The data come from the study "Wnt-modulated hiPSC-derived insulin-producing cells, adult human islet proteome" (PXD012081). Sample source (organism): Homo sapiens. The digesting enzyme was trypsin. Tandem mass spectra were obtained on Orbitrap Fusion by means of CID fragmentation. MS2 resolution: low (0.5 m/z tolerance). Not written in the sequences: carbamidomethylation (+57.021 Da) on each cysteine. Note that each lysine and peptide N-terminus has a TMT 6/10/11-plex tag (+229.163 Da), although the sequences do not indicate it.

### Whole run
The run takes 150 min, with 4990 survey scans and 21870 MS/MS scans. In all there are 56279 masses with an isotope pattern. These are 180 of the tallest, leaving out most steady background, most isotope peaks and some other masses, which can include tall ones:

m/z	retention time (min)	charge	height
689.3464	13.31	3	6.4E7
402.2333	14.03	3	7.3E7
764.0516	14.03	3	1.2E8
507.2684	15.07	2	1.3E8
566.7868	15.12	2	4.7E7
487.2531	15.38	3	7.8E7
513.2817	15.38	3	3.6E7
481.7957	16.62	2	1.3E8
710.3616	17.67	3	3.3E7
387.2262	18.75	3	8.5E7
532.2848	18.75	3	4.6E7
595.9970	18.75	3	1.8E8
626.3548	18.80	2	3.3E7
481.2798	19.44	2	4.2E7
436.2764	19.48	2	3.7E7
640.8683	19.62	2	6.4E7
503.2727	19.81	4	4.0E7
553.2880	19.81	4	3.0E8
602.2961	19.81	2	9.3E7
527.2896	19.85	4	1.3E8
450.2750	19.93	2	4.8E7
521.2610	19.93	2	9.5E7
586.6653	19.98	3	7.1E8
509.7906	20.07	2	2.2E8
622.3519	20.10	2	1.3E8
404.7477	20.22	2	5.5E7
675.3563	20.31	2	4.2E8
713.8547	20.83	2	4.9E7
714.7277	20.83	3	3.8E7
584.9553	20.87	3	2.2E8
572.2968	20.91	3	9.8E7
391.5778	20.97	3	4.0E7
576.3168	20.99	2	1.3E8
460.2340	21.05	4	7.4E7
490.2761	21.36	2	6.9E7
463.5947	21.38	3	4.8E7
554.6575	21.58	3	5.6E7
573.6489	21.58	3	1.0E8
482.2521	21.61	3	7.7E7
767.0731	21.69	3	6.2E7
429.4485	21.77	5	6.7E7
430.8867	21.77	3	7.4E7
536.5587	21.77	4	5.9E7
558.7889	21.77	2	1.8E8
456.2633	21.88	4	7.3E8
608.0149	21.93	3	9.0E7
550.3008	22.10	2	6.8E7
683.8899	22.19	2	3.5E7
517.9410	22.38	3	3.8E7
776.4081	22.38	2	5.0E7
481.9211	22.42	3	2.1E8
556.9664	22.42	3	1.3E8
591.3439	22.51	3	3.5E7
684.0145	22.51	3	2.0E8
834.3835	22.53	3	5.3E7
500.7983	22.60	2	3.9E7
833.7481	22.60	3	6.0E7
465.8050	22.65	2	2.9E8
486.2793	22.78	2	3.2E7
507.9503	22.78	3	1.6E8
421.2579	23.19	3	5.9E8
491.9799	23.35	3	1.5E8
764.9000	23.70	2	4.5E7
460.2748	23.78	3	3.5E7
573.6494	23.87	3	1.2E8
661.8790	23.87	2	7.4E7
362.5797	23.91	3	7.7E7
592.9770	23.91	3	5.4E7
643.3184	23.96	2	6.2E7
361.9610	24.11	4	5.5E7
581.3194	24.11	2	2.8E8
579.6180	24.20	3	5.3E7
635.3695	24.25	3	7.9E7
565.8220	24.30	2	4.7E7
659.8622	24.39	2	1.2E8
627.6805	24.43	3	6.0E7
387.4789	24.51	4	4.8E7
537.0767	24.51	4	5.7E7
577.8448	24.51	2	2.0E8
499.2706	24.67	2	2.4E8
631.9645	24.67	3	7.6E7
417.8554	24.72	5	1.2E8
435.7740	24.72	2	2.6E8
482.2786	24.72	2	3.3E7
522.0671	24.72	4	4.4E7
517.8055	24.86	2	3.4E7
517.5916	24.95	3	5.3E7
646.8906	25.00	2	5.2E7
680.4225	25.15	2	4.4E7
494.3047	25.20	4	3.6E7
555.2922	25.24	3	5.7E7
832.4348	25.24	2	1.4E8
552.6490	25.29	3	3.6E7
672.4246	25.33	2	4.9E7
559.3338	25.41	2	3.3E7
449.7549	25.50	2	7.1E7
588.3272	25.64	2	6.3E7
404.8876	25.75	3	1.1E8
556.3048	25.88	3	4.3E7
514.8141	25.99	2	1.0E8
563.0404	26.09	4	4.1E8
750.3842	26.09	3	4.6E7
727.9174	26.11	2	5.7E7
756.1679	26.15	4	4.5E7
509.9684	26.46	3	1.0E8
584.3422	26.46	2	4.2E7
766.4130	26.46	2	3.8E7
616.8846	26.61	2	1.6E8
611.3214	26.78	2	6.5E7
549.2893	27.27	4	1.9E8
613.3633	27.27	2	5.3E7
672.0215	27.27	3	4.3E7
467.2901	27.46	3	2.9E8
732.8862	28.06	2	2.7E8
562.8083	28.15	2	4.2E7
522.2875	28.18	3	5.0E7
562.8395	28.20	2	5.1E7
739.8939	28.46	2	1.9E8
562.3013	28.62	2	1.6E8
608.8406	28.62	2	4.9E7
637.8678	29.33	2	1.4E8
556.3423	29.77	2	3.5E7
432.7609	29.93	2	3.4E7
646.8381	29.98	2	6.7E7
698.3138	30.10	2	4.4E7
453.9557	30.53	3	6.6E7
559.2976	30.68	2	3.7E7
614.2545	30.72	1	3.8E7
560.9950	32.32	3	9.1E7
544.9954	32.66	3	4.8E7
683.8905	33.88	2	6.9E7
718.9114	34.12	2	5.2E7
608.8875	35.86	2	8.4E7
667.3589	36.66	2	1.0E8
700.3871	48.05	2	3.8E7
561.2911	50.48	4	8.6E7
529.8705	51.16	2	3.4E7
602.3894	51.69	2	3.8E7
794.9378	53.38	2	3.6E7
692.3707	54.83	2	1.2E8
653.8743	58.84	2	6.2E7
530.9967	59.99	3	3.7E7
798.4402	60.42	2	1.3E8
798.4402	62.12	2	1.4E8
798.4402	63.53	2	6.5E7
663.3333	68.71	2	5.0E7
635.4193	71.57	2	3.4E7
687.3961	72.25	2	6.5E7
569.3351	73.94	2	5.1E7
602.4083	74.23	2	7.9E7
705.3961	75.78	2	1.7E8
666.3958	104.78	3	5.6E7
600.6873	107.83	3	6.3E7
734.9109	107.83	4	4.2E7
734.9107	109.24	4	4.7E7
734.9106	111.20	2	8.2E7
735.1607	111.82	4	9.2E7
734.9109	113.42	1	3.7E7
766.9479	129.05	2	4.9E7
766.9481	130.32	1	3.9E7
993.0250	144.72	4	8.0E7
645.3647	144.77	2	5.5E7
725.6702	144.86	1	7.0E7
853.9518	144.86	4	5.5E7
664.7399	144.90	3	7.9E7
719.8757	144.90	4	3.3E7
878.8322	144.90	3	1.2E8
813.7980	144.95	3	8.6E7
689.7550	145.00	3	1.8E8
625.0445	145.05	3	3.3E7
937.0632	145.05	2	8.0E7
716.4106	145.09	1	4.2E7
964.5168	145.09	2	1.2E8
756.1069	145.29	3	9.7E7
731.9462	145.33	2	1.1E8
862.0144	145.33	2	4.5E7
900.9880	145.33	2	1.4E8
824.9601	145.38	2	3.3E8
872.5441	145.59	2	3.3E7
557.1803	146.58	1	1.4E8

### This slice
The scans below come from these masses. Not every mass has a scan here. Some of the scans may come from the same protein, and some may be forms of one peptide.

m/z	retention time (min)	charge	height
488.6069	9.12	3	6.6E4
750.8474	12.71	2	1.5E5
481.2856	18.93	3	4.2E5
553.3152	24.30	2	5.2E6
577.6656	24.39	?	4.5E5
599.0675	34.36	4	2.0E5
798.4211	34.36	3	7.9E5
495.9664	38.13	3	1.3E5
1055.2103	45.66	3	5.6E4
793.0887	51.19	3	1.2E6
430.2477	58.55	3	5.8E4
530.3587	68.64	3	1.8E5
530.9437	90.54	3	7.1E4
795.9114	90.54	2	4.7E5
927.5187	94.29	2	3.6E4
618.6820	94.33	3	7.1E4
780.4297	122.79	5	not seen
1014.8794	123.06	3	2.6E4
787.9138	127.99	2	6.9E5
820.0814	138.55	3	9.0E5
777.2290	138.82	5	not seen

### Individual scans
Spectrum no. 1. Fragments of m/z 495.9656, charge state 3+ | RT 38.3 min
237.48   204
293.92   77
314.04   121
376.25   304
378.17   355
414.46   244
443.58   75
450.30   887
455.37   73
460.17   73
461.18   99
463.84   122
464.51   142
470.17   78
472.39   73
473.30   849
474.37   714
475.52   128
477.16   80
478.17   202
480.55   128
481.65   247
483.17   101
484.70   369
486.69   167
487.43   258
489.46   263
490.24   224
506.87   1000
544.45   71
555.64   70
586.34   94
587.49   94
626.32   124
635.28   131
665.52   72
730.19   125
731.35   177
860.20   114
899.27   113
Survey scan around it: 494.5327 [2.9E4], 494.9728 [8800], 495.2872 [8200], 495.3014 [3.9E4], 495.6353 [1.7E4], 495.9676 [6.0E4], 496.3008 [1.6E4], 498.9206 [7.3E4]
Suggested sequence: NELLEANPK
Est. probability: 35%
Other possibilities: EIYPQHLK (prob. 20%)
The fragments do not clearly separate these candidates.
Protein: Poly [ADP-ribose] polymerase 2 (PARP2, Q9UGN5), if the peptide is right
Identified fragments for the leading candidate:
237.48   204 = y2++ or b2++
293.92   77 = n/a
314.04   121 = n/a
376.25   304 = y1
378.17   355 = n/a
414.46   244 = n/a
443.58   75 = n/a
450.30   887 = b6++
455.37   73 = n/a
460.17   73 = n/a
461.18   99 = n/a
463.84   122 = n/a
464.51   142 = n/a
470.17   78 = n/a
472.39   73 = n/a
473.30   849 = y2 or b2
474.37   714 = n/a
475.52   128 = n/a
477.16   80 = n/a
478.17   202 = n/a
480.55   128 = n/a
481.65   247 = n/a
483.17   101 = n/a
484.70   369 = n/a
486.69   167 = n/a
487.43   258 = n/a
489.46   263 = n/a
490.24   224 = n/a
506.87   1000 = y7++ or b7++
544.45   71 = n/a
555.64   70 = b8++
586.34   94 = b3
587.49   94 = y3
626.32   124 = n/a
635.28   131 = n/a
665.52   72 = n/a
730.19   125 = n/a
731.35   177 = n/a
860.20   114 = n/a
899.27   113 = n/a

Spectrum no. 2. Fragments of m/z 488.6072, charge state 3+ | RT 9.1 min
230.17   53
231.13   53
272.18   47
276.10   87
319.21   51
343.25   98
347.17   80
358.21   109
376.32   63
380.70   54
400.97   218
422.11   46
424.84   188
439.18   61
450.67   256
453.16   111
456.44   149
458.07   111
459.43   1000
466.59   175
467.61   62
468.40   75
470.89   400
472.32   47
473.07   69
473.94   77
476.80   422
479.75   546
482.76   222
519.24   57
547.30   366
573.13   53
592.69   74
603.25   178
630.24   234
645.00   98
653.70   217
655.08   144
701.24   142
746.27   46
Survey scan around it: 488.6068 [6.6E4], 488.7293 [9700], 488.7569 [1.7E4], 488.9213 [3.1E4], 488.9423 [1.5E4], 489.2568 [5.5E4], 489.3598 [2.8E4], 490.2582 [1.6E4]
Suggested sequence: no peptide assigned

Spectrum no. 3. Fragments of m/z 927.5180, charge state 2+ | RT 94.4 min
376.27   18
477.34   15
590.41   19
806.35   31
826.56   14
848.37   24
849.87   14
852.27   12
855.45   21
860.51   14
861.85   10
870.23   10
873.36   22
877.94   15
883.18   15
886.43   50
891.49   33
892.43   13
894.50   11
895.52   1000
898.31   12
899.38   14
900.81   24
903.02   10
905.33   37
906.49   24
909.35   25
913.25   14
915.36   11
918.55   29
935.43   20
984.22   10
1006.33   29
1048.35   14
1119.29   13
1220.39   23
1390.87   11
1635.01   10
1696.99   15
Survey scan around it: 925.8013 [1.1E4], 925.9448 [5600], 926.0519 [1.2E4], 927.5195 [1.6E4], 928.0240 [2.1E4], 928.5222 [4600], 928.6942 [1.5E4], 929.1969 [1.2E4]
Suggested sequence: SM[Oxidation]GLTLAESELTK
Est. probability: 90%
Protein: Rho guanine nucleotide exchange factor 12 (ARHGEF12, Q9NZN5)
Identified fragments:
376.27   18 = n/a
477.34   15 = n/a
590.41   19 = n/a
806.35   31 = y5
826.56   14 = n/a
848.37   24 = b6
849.87   14 = n/a
852.27   12 = n/a
855.45   21 = n/a
860.51   14 = n/a
861.85   10 = n/a
870.23   10 = n/a
873.36   22 = n/a
877.94   15 = n/a
883.18   15 = n/a
886.43   50 = n/a
891.49   33 = a7
892.43   13 = n/a
894.50   11 = n/a
895.52   1000 = n/a
898.31   12 = n/a
899.38   14 = n/a
900.81   24 = n/a
903.02   10 = n/a
905.33   37 = n/a
906.49   24 = n/a
909.35   25 = n/a
913.25   14 = n/a
915.36   11 = n/a
918.55   29 = n/a
935.43   20 = n/a
984.22   10 = n/a
1006.33   29 = y7
1048.35   14 = n/a
1119.29   13 = n/a
1220.39   23 = y9
1390.87   11 = n/a
1635.01   10 = n/a
1696.99   15 = n/a

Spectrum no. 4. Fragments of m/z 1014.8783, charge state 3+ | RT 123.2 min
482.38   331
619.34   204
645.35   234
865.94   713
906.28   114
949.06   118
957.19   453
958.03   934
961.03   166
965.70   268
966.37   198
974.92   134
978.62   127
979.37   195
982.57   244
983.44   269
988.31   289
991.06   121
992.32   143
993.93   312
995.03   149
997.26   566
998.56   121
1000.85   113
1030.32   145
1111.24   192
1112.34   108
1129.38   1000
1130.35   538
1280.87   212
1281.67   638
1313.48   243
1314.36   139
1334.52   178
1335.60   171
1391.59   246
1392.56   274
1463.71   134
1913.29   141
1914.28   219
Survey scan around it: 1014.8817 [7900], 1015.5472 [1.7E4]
Suggested sequence: TVQSPNSSVPSPGLAGPVTMTSVHPPIR
Est. probability: 90%
Protein: Transcription intermediary factor 1-alpha (TRIM24, O15164)
Identified fragments:
482.38   331 = y4
619.34   204 = y5
645.35   234 = b4
865.94   713 = y17++
906.28   114 = y8
949.06   118 = n/a
957.19   453 = y19++
958.03   934 = n/a
961.03   166 = n/a
965.70   268 = n/a
966.37   198 = n/a
974.92   134 = n/a
978.62   127 = n/a
979.37   195 = n/a
982.57   244 = n/a
983.44   269 = n/a
988.31   289 = n/a
991.06   121 = n/a
992.32   143 = n/a
993.93   312 = n/a
995.03   149 = n/a
997.26   566 = n/a
998.56   121 = n/a
1000.85   113 = n/a
1030.32   145 = b8
1111.24   192 = n/a
1112.34   108 = n/a
1129.38   1000 = b9
1130.35   538 = b9 iso1
1280.87   212 = b24++
1281.67   638 = n/a
1313.48   243 = b11
1314.36   139 = b11 iso1
1334.52   178 = y12
1335.60   171 = y12 iso1
1391.59   246 = y13
1392.56   274 = b12-H2O
1463.71   134 = n/a
1913.29   141 = n/a
1914.28   219 = n/a

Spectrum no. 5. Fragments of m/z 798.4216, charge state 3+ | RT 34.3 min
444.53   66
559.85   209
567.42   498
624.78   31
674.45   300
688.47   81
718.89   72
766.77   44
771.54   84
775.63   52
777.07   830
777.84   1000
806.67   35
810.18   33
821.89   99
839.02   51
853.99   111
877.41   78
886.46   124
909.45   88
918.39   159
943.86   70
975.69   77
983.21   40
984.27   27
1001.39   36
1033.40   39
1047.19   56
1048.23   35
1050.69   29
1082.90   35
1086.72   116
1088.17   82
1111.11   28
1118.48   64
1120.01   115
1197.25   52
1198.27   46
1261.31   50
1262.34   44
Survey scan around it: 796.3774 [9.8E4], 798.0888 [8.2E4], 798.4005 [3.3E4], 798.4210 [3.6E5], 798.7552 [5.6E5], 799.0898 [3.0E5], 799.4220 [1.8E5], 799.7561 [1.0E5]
Suggested sequence: VDDEPM[Oxidation]DVDKGPGSTK
Est. probability: 90%
Protein: Protein Red (IK, Q13123)
Identified fragments:
444.53   66 = b2
559.85   209 = n/a
567.42   498 = n/a
624.78   31 = y8++
674.45   300 = n/a
688.47   81 = b4
718.89   72 = n/a
766.77   44 = n/a
771.54   84 = n/a
775.63   52 = y6
777.07   830 = n/a
777.84   1000 = n/a
806.67   35 = n/a
810.18   33 = b10++
821.89   99 = n/a
839.02   51 = n/a
853.99   111 = n/a
877.41   78 = n/a
886.46   124 = n/a
909.45   88 = y13-H2O++ or y13-NH3++
918.39   159 = y13++
943.86   70 = n/a
975.69   77 = y14++
983.21   40 = n/a
984.27   27 = n/a
1001.39   36 = n/a
1033.40   39 = y15++
1047.19   56 = n/a
1048.23   35 = n/a
1050.69   29 = n/a
1082.90   35 = n/a
1086.72   116 = n/a
1088.17   82 = n/a
1111.11   28 = n/a
1118.48   64 = n/a
1120.01   115 = n/a
1197.25   52 = n/a
1198.27   46 = n/a
1261.31   50 = n/a
1262.34   44 = n/a

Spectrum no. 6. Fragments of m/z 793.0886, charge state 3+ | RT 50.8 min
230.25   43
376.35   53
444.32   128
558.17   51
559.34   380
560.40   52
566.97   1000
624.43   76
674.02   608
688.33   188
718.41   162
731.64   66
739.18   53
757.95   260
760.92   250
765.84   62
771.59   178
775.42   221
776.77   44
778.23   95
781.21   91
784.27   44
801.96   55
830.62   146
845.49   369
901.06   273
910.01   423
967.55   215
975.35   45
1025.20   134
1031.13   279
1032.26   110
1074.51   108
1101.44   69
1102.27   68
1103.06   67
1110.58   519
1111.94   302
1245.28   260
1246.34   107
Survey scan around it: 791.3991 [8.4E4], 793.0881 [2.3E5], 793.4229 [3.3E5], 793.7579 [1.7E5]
Relative to scan 5, the neutral mass is about 16.00 Da lighter. The peaks in common include that scan's b2, b4, y6 and y8++. Moved by the same mass, divided by the ion's charge: scan 5's b10++ to 801.96, y13++ to 910.01, y14++ to 967.55, y15++ to 1025.20.
Suggested sequence: VDDEPMDVDKGPGSTK
Est. probability: 99%
Protein: Protein Red (IK, Q13123)
Identified fragments:
230.25   43 = n/a
376.35   53 = y1
444.32   128 = b2
558.17   51 = n/a
559.34   380 = b3
560.40   52 = b3 iso1
566.97   1000 = y7++
624.43   76 = y8++
674.02   608 = y9++
688.33   188 = b4
718.41   162 = y5
731.64   66 = y10++
739.18   53 = n/a
757.95   260 = n/a
760.92   250 = n/a
765.84   62 = n/a
771.59   178 = n/a
775.42   221 = y6
776.77   44 = n/a
778.23   95 = n/a
781.21   91 = n/a
784.27   44 = n/a
801.96   55 = b10++
830.62   146 = b11++
845.49   369 = y12++
901.06   273 = y13-H2O++
910.01   423 = y13++
967.55   215 = y14++
975.35   45 = n/a
1025.20   134 = y15++
1031.13   279 = n/a
1032.26   110 = n/a
1074.51   108 = n/a
1101.44   69 = n/a
1102.27   68 = n/a
1103.06   67 = n/a
1110.58   519 = n/a
1111.94   302 = n/a
1245.28   260 = n/a
1246.34   107 = n/a

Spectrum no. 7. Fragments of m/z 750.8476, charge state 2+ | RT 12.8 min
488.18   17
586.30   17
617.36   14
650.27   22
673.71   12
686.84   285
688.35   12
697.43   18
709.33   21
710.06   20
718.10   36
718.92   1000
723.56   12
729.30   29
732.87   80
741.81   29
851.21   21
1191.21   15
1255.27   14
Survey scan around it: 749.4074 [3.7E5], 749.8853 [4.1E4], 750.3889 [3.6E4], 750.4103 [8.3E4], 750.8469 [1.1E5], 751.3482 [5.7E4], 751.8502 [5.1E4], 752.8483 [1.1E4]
Suggested sequence: M[Oxidation]SADM[Oxidation]SEIEAR
Est. probability: 90%
Protein: Mitogen-activated protein kinase kinase kinase 7 (MAP3K7, O43318)
Identified fragments:
488.18   17 = y4
586.30   17 = n/a
617.36   14 = n/a
650.27   22 = b4
673.71   12 = n/a
686.84   285 = n/a
688.35   12 = n/a
697.43   18 = n/a
709.33   21 = n/a
710.06   20 = n/a
718.10   36 = n/a
718.92   1000 = n/a
723.56   12 = n/a
729.30   29 = n/a
732.87   80 = n/a
741.81   29 = parent-H2O++
851.21   21 = y7
1191.21   15 = n/a
1255.27   14 = n/a

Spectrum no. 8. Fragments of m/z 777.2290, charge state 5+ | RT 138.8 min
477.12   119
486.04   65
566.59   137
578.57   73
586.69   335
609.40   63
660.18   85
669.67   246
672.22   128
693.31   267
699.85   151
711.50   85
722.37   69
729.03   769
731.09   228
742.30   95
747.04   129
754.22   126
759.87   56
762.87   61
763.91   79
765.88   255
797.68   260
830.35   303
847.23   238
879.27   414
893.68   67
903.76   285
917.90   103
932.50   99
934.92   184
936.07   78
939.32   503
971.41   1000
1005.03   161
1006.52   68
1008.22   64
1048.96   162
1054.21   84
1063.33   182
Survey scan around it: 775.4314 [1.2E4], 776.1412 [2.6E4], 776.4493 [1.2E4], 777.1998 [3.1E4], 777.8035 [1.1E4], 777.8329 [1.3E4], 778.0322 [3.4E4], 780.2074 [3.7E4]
Suggested sequence: KDGQMLPGEDEPLHALVTANTMENVKK
Est. probability: 90%
Protein: Splicing factor 1 (SF1, Q15637)
Identified fragments:
477.12   119 = n/a
486.04   65 = n/a
566.59   137 = b6++
578.57   73 = n/a
586.69   335 = n/a
609.40   63 = n/a
660.18   85 = n/a
669.67   246 = b14+++
672.22   128 = y14+++
693.31   267 = b15+++
699.85   151 = n/a
711.50   85 = y8++
722.37   69 = n/a
729.03   769 = n/a
731.09   228 = n/a
742.30   95 = y16+++ or b3-NH3
747.04   129 = y9++
754.22   126 = n/a
759.87   56 = n/a
762.87   61 = n/a
763.91   79 = b17+++
765.88   255 = n/a
797.68   260 = y10++ or b18+++
830.35   303 = b11++
847.23   238 = y11++
879.27   414 = n/a
893.68   67 = n/a
903.76   285 = y12++
917.90   103 = y21+++
932.50   99 = n/a
934.92   184 = b13++
936.07   78 = n/a
939.32   503 = y13++
971.41   1000 = n/a
1005.03   161 = n/a
1006.52   68 = n/a
1008.22   64 = n/a
1048.96   162 = n/a
1054.21   84 = n/a
1063.33   182 = n/a

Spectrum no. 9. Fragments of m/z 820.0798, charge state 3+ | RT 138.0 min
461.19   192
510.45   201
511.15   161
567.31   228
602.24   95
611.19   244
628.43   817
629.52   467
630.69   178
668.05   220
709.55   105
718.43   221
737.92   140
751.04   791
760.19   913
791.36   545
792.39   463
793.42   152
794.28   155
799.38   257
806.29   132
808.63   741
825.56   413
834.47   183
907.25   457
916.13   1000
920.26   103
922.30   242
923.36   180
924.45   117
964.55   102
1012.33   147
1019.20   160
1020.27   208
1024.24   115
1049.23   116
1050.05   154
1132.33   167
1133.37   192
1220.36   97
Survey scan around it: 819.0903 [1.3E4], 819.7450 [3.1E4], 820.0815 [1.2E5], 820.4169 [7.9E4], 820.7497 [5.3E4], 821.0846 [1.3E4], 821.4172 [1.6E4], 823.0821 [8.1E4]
Suggested sequence: DLYANN[Deamidated]VLSGGTTMYPGIADR
Est. probability: 65%
Other possibilities: DLYAN[Deamidated]NVLSGGTTMYPGIADR (prob. 20%)
The doubt is over which residue is modified.
Protein: Actin, aortic smooth muscle (ACTA2, P62736) (or a close relative), if the peptide is right
Identified fragments for the leading candidate:
461.19   192 = n/a
510.45   201 = n/a
511.15   161 = n/a
567.31   228 = n/a
602.24   95 = n/a
611.19   244 = n/a
628.43   817 = y6
629.52   467 = n/a
630.69   178 = n/a
668.05   220 = b11++
709.55   105 = n/a
718.43   221 = b12++
737.92   140 = n/a
751.04   791 = n/a
760.19   913 = n/a
791.36   545 = y7
792.39   463 = n/a
793.42   152 = n/a
794.28   155 = n/a
799.38   257 = n/a
806.29   132 = b5
808.63   741 = n/a
825.56   413 = b14-H2O++
834.47   183 = b14++
907.25   457 = n/a
916.13   1000 = b15++
920.26   103 = n/a
922.30   242 = y8
923.36   180 = y8 iso1
924.45   117 = n/a
964.55   102 = b16++
1012.33   147 = n/a
1019.20   160 = n/a
1020.27   208 = b7
1024.24   115 = n/a
1049.23   116 = n/a
1050.05   154 = n/a
1132.33   167 = n/a
1133.37   192 = b8 or b20-H2O++
1220.36   97 = b9 or y12-H2O

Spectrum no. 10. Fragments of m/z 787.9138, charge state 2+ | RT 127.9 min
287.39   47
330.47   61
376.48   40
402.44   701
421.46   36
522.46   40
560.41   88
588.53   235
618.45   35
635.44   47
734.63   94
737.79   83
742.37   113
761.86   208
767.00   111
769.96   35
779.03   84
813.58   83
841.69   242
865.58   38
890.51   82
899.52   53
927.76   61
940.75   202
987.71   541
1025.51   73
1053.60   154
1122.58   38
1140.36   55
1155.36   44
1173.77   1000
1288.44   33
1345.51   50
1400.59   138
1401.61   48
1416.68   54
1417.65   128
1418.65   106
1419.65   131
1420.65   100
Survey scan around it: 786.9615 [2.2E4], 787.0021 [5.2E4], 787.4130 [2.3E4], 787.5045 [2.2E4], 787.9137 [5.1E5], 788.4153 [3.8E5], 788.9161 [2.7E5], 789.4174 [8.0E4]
Suggested sequence: GDWPGVVLSMER
Est. probability: 99%
Protein: Prolyl 3-hydroxylase 1 (P3H1, Q32P28)
Identified fragments:
287.39   47 = n/a
330.47   61 = n/a
376.48   40 = n/a
402.44   701 = b2
421.46   36 = n/a
522.46   40 = y4
560.41   88 = a3
588.53   235 = b3
618.45   35 = y5-NH3
635.44   47 = y5
734.63   94 = y6
737.79   83 = n/a
742.37   113 = b5
761.86   208 = n/a
767.00   111 = n/a
769.96   35 = n/a
779.03   84 = parent-H2O++
813.58   83 = a6
841.69   242 = b6
865.58   38 = n/a
890.51   82 = y8
899.52   53 = n/a
927.76   61 = n/a
940.75   202 = b7
987.71   541 = y9
1025.51   73 = n/a
1053.60   154 = b8
1122.58   38 = b9-H2O
1140.36   55 = n/a
1155.36   44 = n/a
1173.77   1000 = y10
1288.44   33 = n/a
1345.51   50 = n/a
1400.59   138 = n/a
1401.61   48 = n/a
1416.68   54 = n/a
1417.65   128 = n/a
1418.65   106 = n/a
1419.65   131 = n/a
1420.65   100 = n/a

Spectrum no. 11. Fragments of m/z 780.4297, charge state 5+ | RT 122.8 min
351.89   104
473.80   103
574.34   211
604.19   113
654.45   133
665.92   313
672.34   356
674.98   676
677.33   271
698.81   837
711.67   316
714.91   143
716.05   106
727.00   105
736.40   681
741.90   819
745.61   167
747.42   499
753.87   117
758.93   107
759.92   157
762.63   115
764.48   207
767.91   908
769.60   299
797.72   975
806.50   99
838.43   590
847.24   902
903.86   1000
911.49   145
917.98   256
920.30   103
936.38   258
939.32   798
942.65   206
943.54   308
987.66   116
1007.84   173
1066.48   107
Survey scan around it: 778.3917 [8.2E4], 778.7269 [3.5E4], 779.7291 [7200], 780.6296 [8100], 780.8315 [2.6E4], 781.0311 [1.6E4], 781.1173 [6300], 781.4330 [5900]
Against scan 8, this peptide measures about 16.00 Da heavier. Shared peaks include that scan's y8++, y11++, y12++, y13++, y14+++ and y21+++. Moved by the same mass, divided by the ion's charge: scan 8's b6++ to 574.34, b14+++ to 674.98, b15+++ to 698.81.
Suggested sequence: KDGQM[Oxidation]LPGEDEPLHALVTANTMENVKK
Est. probability: 99%
Protein: Splicing factor 1 (SF1, Q15637)
Identified fragments:
351.89   104 = b2++
473.80   103 = y4++
574.34   211 = b6++
604.19   113 = y6++
654.45   133 = y7++
665.92   313 = n/a
672.34   356 = y14+++
674.98   676 = b14+++
677.33   271 = n/a
698.81   837 = b15+++
711.67   316 = y8++
714.91   143 = n/a
716.05   106 = n/a
727.00   105 = n/a
736.40   681 = n/a
741.90   819 = n/a
745.61   167 = n/a
747.42   499 = n/a
753.87   117 = n/a
758.93   107 = n/a
759.92   157 = n/a
762.63   115 = n/a
764.48   207 = n/a
767.91   908 = n/a
769.60   299 = n/a
797.72   975 = y10++
806.50   99 = n/a
838.43   590 = n/a
847.24   902 = y11++
903.86   1000 = y12++
911.49   145 = n/a
917.98   256 = y21+++
920.30   103 = n/a
936.38   258 = n/a
939.32   798 = y13++
942.65   206 = n/a
943.54   308 = n/a
987.66   116 = n/a
1007.84   173 = y14++
1066.48   107 = y25+++

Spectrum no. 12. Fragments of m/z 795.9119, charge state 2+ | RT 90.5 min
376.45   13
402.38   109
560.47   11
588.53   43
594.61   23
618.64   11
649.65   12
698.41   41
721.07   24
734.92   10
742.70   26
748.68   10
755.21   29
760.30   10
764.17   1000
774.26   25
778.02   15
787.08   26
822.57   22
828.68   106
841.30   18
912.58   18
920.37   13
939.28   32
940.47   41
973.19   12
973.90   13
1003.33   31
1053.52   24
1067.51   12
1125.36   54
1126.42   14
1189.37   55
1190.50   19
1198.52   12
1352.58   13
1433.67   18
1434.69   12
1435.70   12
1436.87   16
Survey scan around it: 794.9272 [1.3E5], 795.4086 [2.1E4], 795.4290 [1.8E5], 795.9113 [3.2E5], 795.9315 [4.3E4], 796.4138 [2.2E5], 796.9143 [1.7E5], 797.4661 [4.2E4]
Compared with scan 10, the neutral mass is about 16.00 Da heavier. Recurring here: that scan's b2, b7 and b8. Moved by the same mass: that scan's y9 to 1003.33, y10 to 1189.37.
Suggested sequence: GDWPGVVLSM[Oxidation]ER
Est. probability: 90%
Protein: Prolyl 3-hydroxylase 1 (P3H1, Q32P28)
Identified fragments:
376.45   13 = n/a
402.38   109 = b2
560.47   11 = n/a
588.53   43 = n/a
594.61   23 = n/a
618.64   11 = n/a
649.65   12 = n/a
698.41   41 = n/a
721.07   24 = n/a
734.92   10 = n/a
742.70   26 = n/a
748.68   10 = n/a
755.21   29 = n/a
760.30   10 = n/a
764.17   1000 = n/a
774.26   25 = n/a
778.02   15 = n/a
787.08   26 = parent-H2O++
822.57   22 = n/a
828.68   106 = n/a
841.30   18 = n/a
912.58   18 = n/a
920.37   13 = n/a
939.28   32 = n/a
940.47   41 = b7
973.19   12 = n/a
973.90   13 = n/a
1003.33   31 = y9
1053.52   24 = b8
1067.51   12 = n/a
1125.36   54 = n/a
1126.42   14 = n/a
1189.37   55 = y10
1190.50   19 = y10 iso1
1198.52   12 = n/a
1352.58   13 = n/a
1433.67   18 = n/a
1434.69   12 = n/a
1435.70   12 = n/a
1436.87   16 = n/a

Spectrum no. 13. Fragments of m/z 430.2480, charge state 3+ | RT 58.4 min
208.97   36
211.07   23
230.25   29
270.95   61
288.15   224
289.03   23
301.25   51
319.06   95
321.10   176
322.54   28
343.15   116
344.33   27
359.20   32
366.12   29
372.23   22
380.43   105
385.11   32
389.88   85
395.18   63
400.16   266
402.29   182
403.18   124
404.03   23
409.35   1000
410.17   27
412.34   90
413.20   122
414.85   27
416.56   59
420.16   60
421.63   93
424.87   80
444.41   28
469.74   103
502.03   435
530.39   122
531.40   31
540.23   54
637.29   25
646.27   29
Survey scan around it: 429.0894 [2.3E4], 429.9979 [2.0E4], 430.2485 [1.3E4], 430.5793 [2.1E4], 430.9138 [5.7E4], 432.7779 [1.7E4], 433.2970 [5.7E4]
Suggested sequence: unknown

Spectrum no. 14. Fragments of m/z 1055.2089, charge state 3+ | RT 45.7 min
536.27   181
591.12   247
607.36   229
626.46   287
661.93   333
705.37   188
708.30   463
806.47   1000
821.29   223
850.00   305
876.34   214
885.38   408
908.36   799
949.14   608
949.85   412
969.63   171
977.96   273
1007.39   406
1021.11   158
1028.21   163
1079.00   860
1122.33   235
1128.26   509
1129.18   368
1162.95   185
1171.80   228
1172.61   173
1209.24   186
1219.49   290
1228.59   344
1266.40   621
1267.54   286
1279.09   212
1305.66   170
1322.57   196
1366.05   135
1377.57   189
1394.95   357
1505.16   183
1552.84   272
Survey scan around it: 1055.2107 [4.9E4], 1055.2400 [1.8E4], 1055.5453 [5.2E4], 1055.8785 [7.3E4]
Suggested sequence: KGGSYTQAASSDSAQGSDVSLTACK
Est. probability: 99%
Protein: HLA class I histocompatibility antigen, A alpha chain (HLA-A, P04439)
Identified fragments:
536.27   181 = y2
591.12   247 = b7++
607.36   229 = y3
626.46   287 = b8++ or b2-H2O
661.93   333 = b9++
705.37   188 = b10++
708.30   463 = y4
806.47   1000 = b12++
821.29   223 = y5
850.00   305 = b13++
876.34   214 = b14-H2O++
885.38   408 = b14++
908.36   799 = y6
949.14   608 = b15++
949.85   412 = n/a
969.63   171 = n/a
977.96   273 = b16++
1007.39   406 = y7
1021.11   158 = n/a
1028.21   163 = n/a
1079.00   860 = b18++
1122.33   235 = y8
1128.26   509 = b19++
1129.18   368 = n/a
1162.95   185 = b20-H2O++
1171.80   228 = b20++
1172.61   173 = n/a
1209.24   186 = n/a
1219.49   290 = b21-H2O++
1228.59   344 = b21++
1266.40   621 = y10
1267.54   286 = y10 iso1
1279.09   212 = b22++
1305.66   170 = b23-H2O++ or b9-NH3
1322.57   196 = b9
1366.05   135 = n/a
1377.57   189 = y11-NH3
1394.95   357 = b24++
1505.16   183 = n/a
1552.84   272 = y13

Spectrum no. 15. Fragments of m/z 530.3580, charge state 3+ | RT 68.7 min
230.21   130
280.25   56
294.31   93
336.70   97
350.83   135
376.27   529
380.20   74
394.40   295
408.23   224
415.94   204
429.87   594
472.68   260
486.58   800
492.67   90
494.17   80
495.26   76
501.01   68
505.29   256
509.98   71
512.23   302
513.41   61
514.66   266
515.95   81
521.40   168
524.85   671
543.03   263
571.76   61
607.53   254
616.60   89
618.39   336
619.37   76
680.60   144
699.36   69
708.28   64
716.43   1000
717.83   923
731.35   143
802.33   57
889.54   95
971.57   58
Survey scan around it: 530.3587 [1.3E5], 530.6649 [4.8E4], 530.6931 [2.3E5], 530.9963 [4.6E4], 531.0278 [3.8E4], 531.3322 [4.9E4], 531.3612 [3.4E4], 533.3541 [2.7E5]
Suggested sequence: KISAIIEK
Est. probability: 99%
Protein: Protein Red (IK, Q13123)
Identified fragments:
230.21   130 = n/a
280.25   56 = n/a
294.31   93 = b1++
336.70   97 = n/a
350.83   135 = b2++
376.27   529 = y1
380.20   74 = n/a
394.40   295 = b3++
408.23   224 = n/a
415.94   204 = n/a
429.87   594 = b4++
472.68   260 = n/a
486.58   800 = b5++
492.67   90 = n/a
494.17   80 = n/a
495.26   76 = n/a
501.01   68 = n/a
505.29   256 = y2
509.98   71 = n/a
512.23   302 = n/a
513.41   61 = n/a
514.66   266 = n/a
515.95   81 = n/a
521.40   168 = n/a
524.85   671 = n/a
543.03   263 = b6++
571.76   61 = n/a
607.53   254 = b7++
616.60   89 = n/a
618.39   336 = y3
619.37   76 = y3 iso1
680.60   144 = n/a
699.36   69 = n/a
708.28   64 = n/a
716.43   1000 = n/a
717.83   923 = n/a
731.35   143 = y4
802.33   57 = n/a
889.54   95 = y6
971.57   58 = b5

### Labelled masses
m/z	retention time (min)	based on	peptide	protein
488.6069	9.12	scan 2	unknown	-
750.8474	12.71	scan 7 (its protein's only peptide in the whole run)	M[Oxidation]SADM[Oxidation]SEIEAR	MAP3K7 (rests on one peptide)
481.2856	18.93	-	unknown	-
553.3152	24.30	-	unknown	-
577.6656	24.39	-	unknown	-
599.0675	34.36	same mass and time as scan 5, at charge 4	VDDEPM[Oxidation]DVDKGPGSTK	IK
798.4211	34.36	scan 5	VDDEPM[Oxidation]DVDKGPGSTK	IK
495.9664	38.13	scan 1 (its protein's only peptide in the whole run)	NELLEANPK (only a guess)	PARP2, if the peptide is right (rests on one peptide)
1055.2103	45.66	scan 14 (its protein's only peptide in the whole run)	KGGSYTQAASSDSAQGSDVSLTACK	HLA-A (rests on one peptide)
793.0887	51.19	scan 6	VDDEPMDVDKGPGSTK	IK
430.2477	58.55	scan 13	unknown	-
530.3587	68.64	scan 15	KISAIIEK	IK
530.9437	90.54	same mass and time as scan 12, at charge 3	GDWPGVVLSM[Oxidation]ER	P3H1
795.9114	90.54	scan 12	GDWPGVVLSM[Oxidation]ER	P3H1
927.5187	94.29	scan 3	SM[Oxidation]GLTLAESELTK	ARHGEF12
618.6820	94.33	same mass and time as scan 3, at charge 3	SM[Oxidation]GLTLAESELTK	ARHGEF12
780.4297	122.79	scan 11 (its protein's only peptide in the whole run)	KDGQM[Oxidation]LPGEDEPLHALVTANTMENVKK	SF1 (rests on one peptide)
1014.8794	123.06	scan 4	TVQSPNSSVPSPGLAGPVTMTSVHPPIR	TRIM24
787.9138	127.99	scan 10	GDWPGVVLSMER	P3H1
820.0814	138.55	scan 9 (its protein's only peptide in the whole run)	DLYANN[Deamidated]VLSGGTTMYPGIADR (uncertain)	ACTA2 (or a close relative), if the peptide is right (rests on one peptide)
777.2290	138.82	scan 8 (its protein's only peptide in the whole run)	KDGQMLPGEDEPLHALVTANTMENVKK	SF1 (rests on one peptide)

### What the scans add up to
- Scans 5, 6 and 15: 2 peptides of Protein Red (IK, Q13123). These scans cover residues 389-404 and 534-541 of its 557 residues.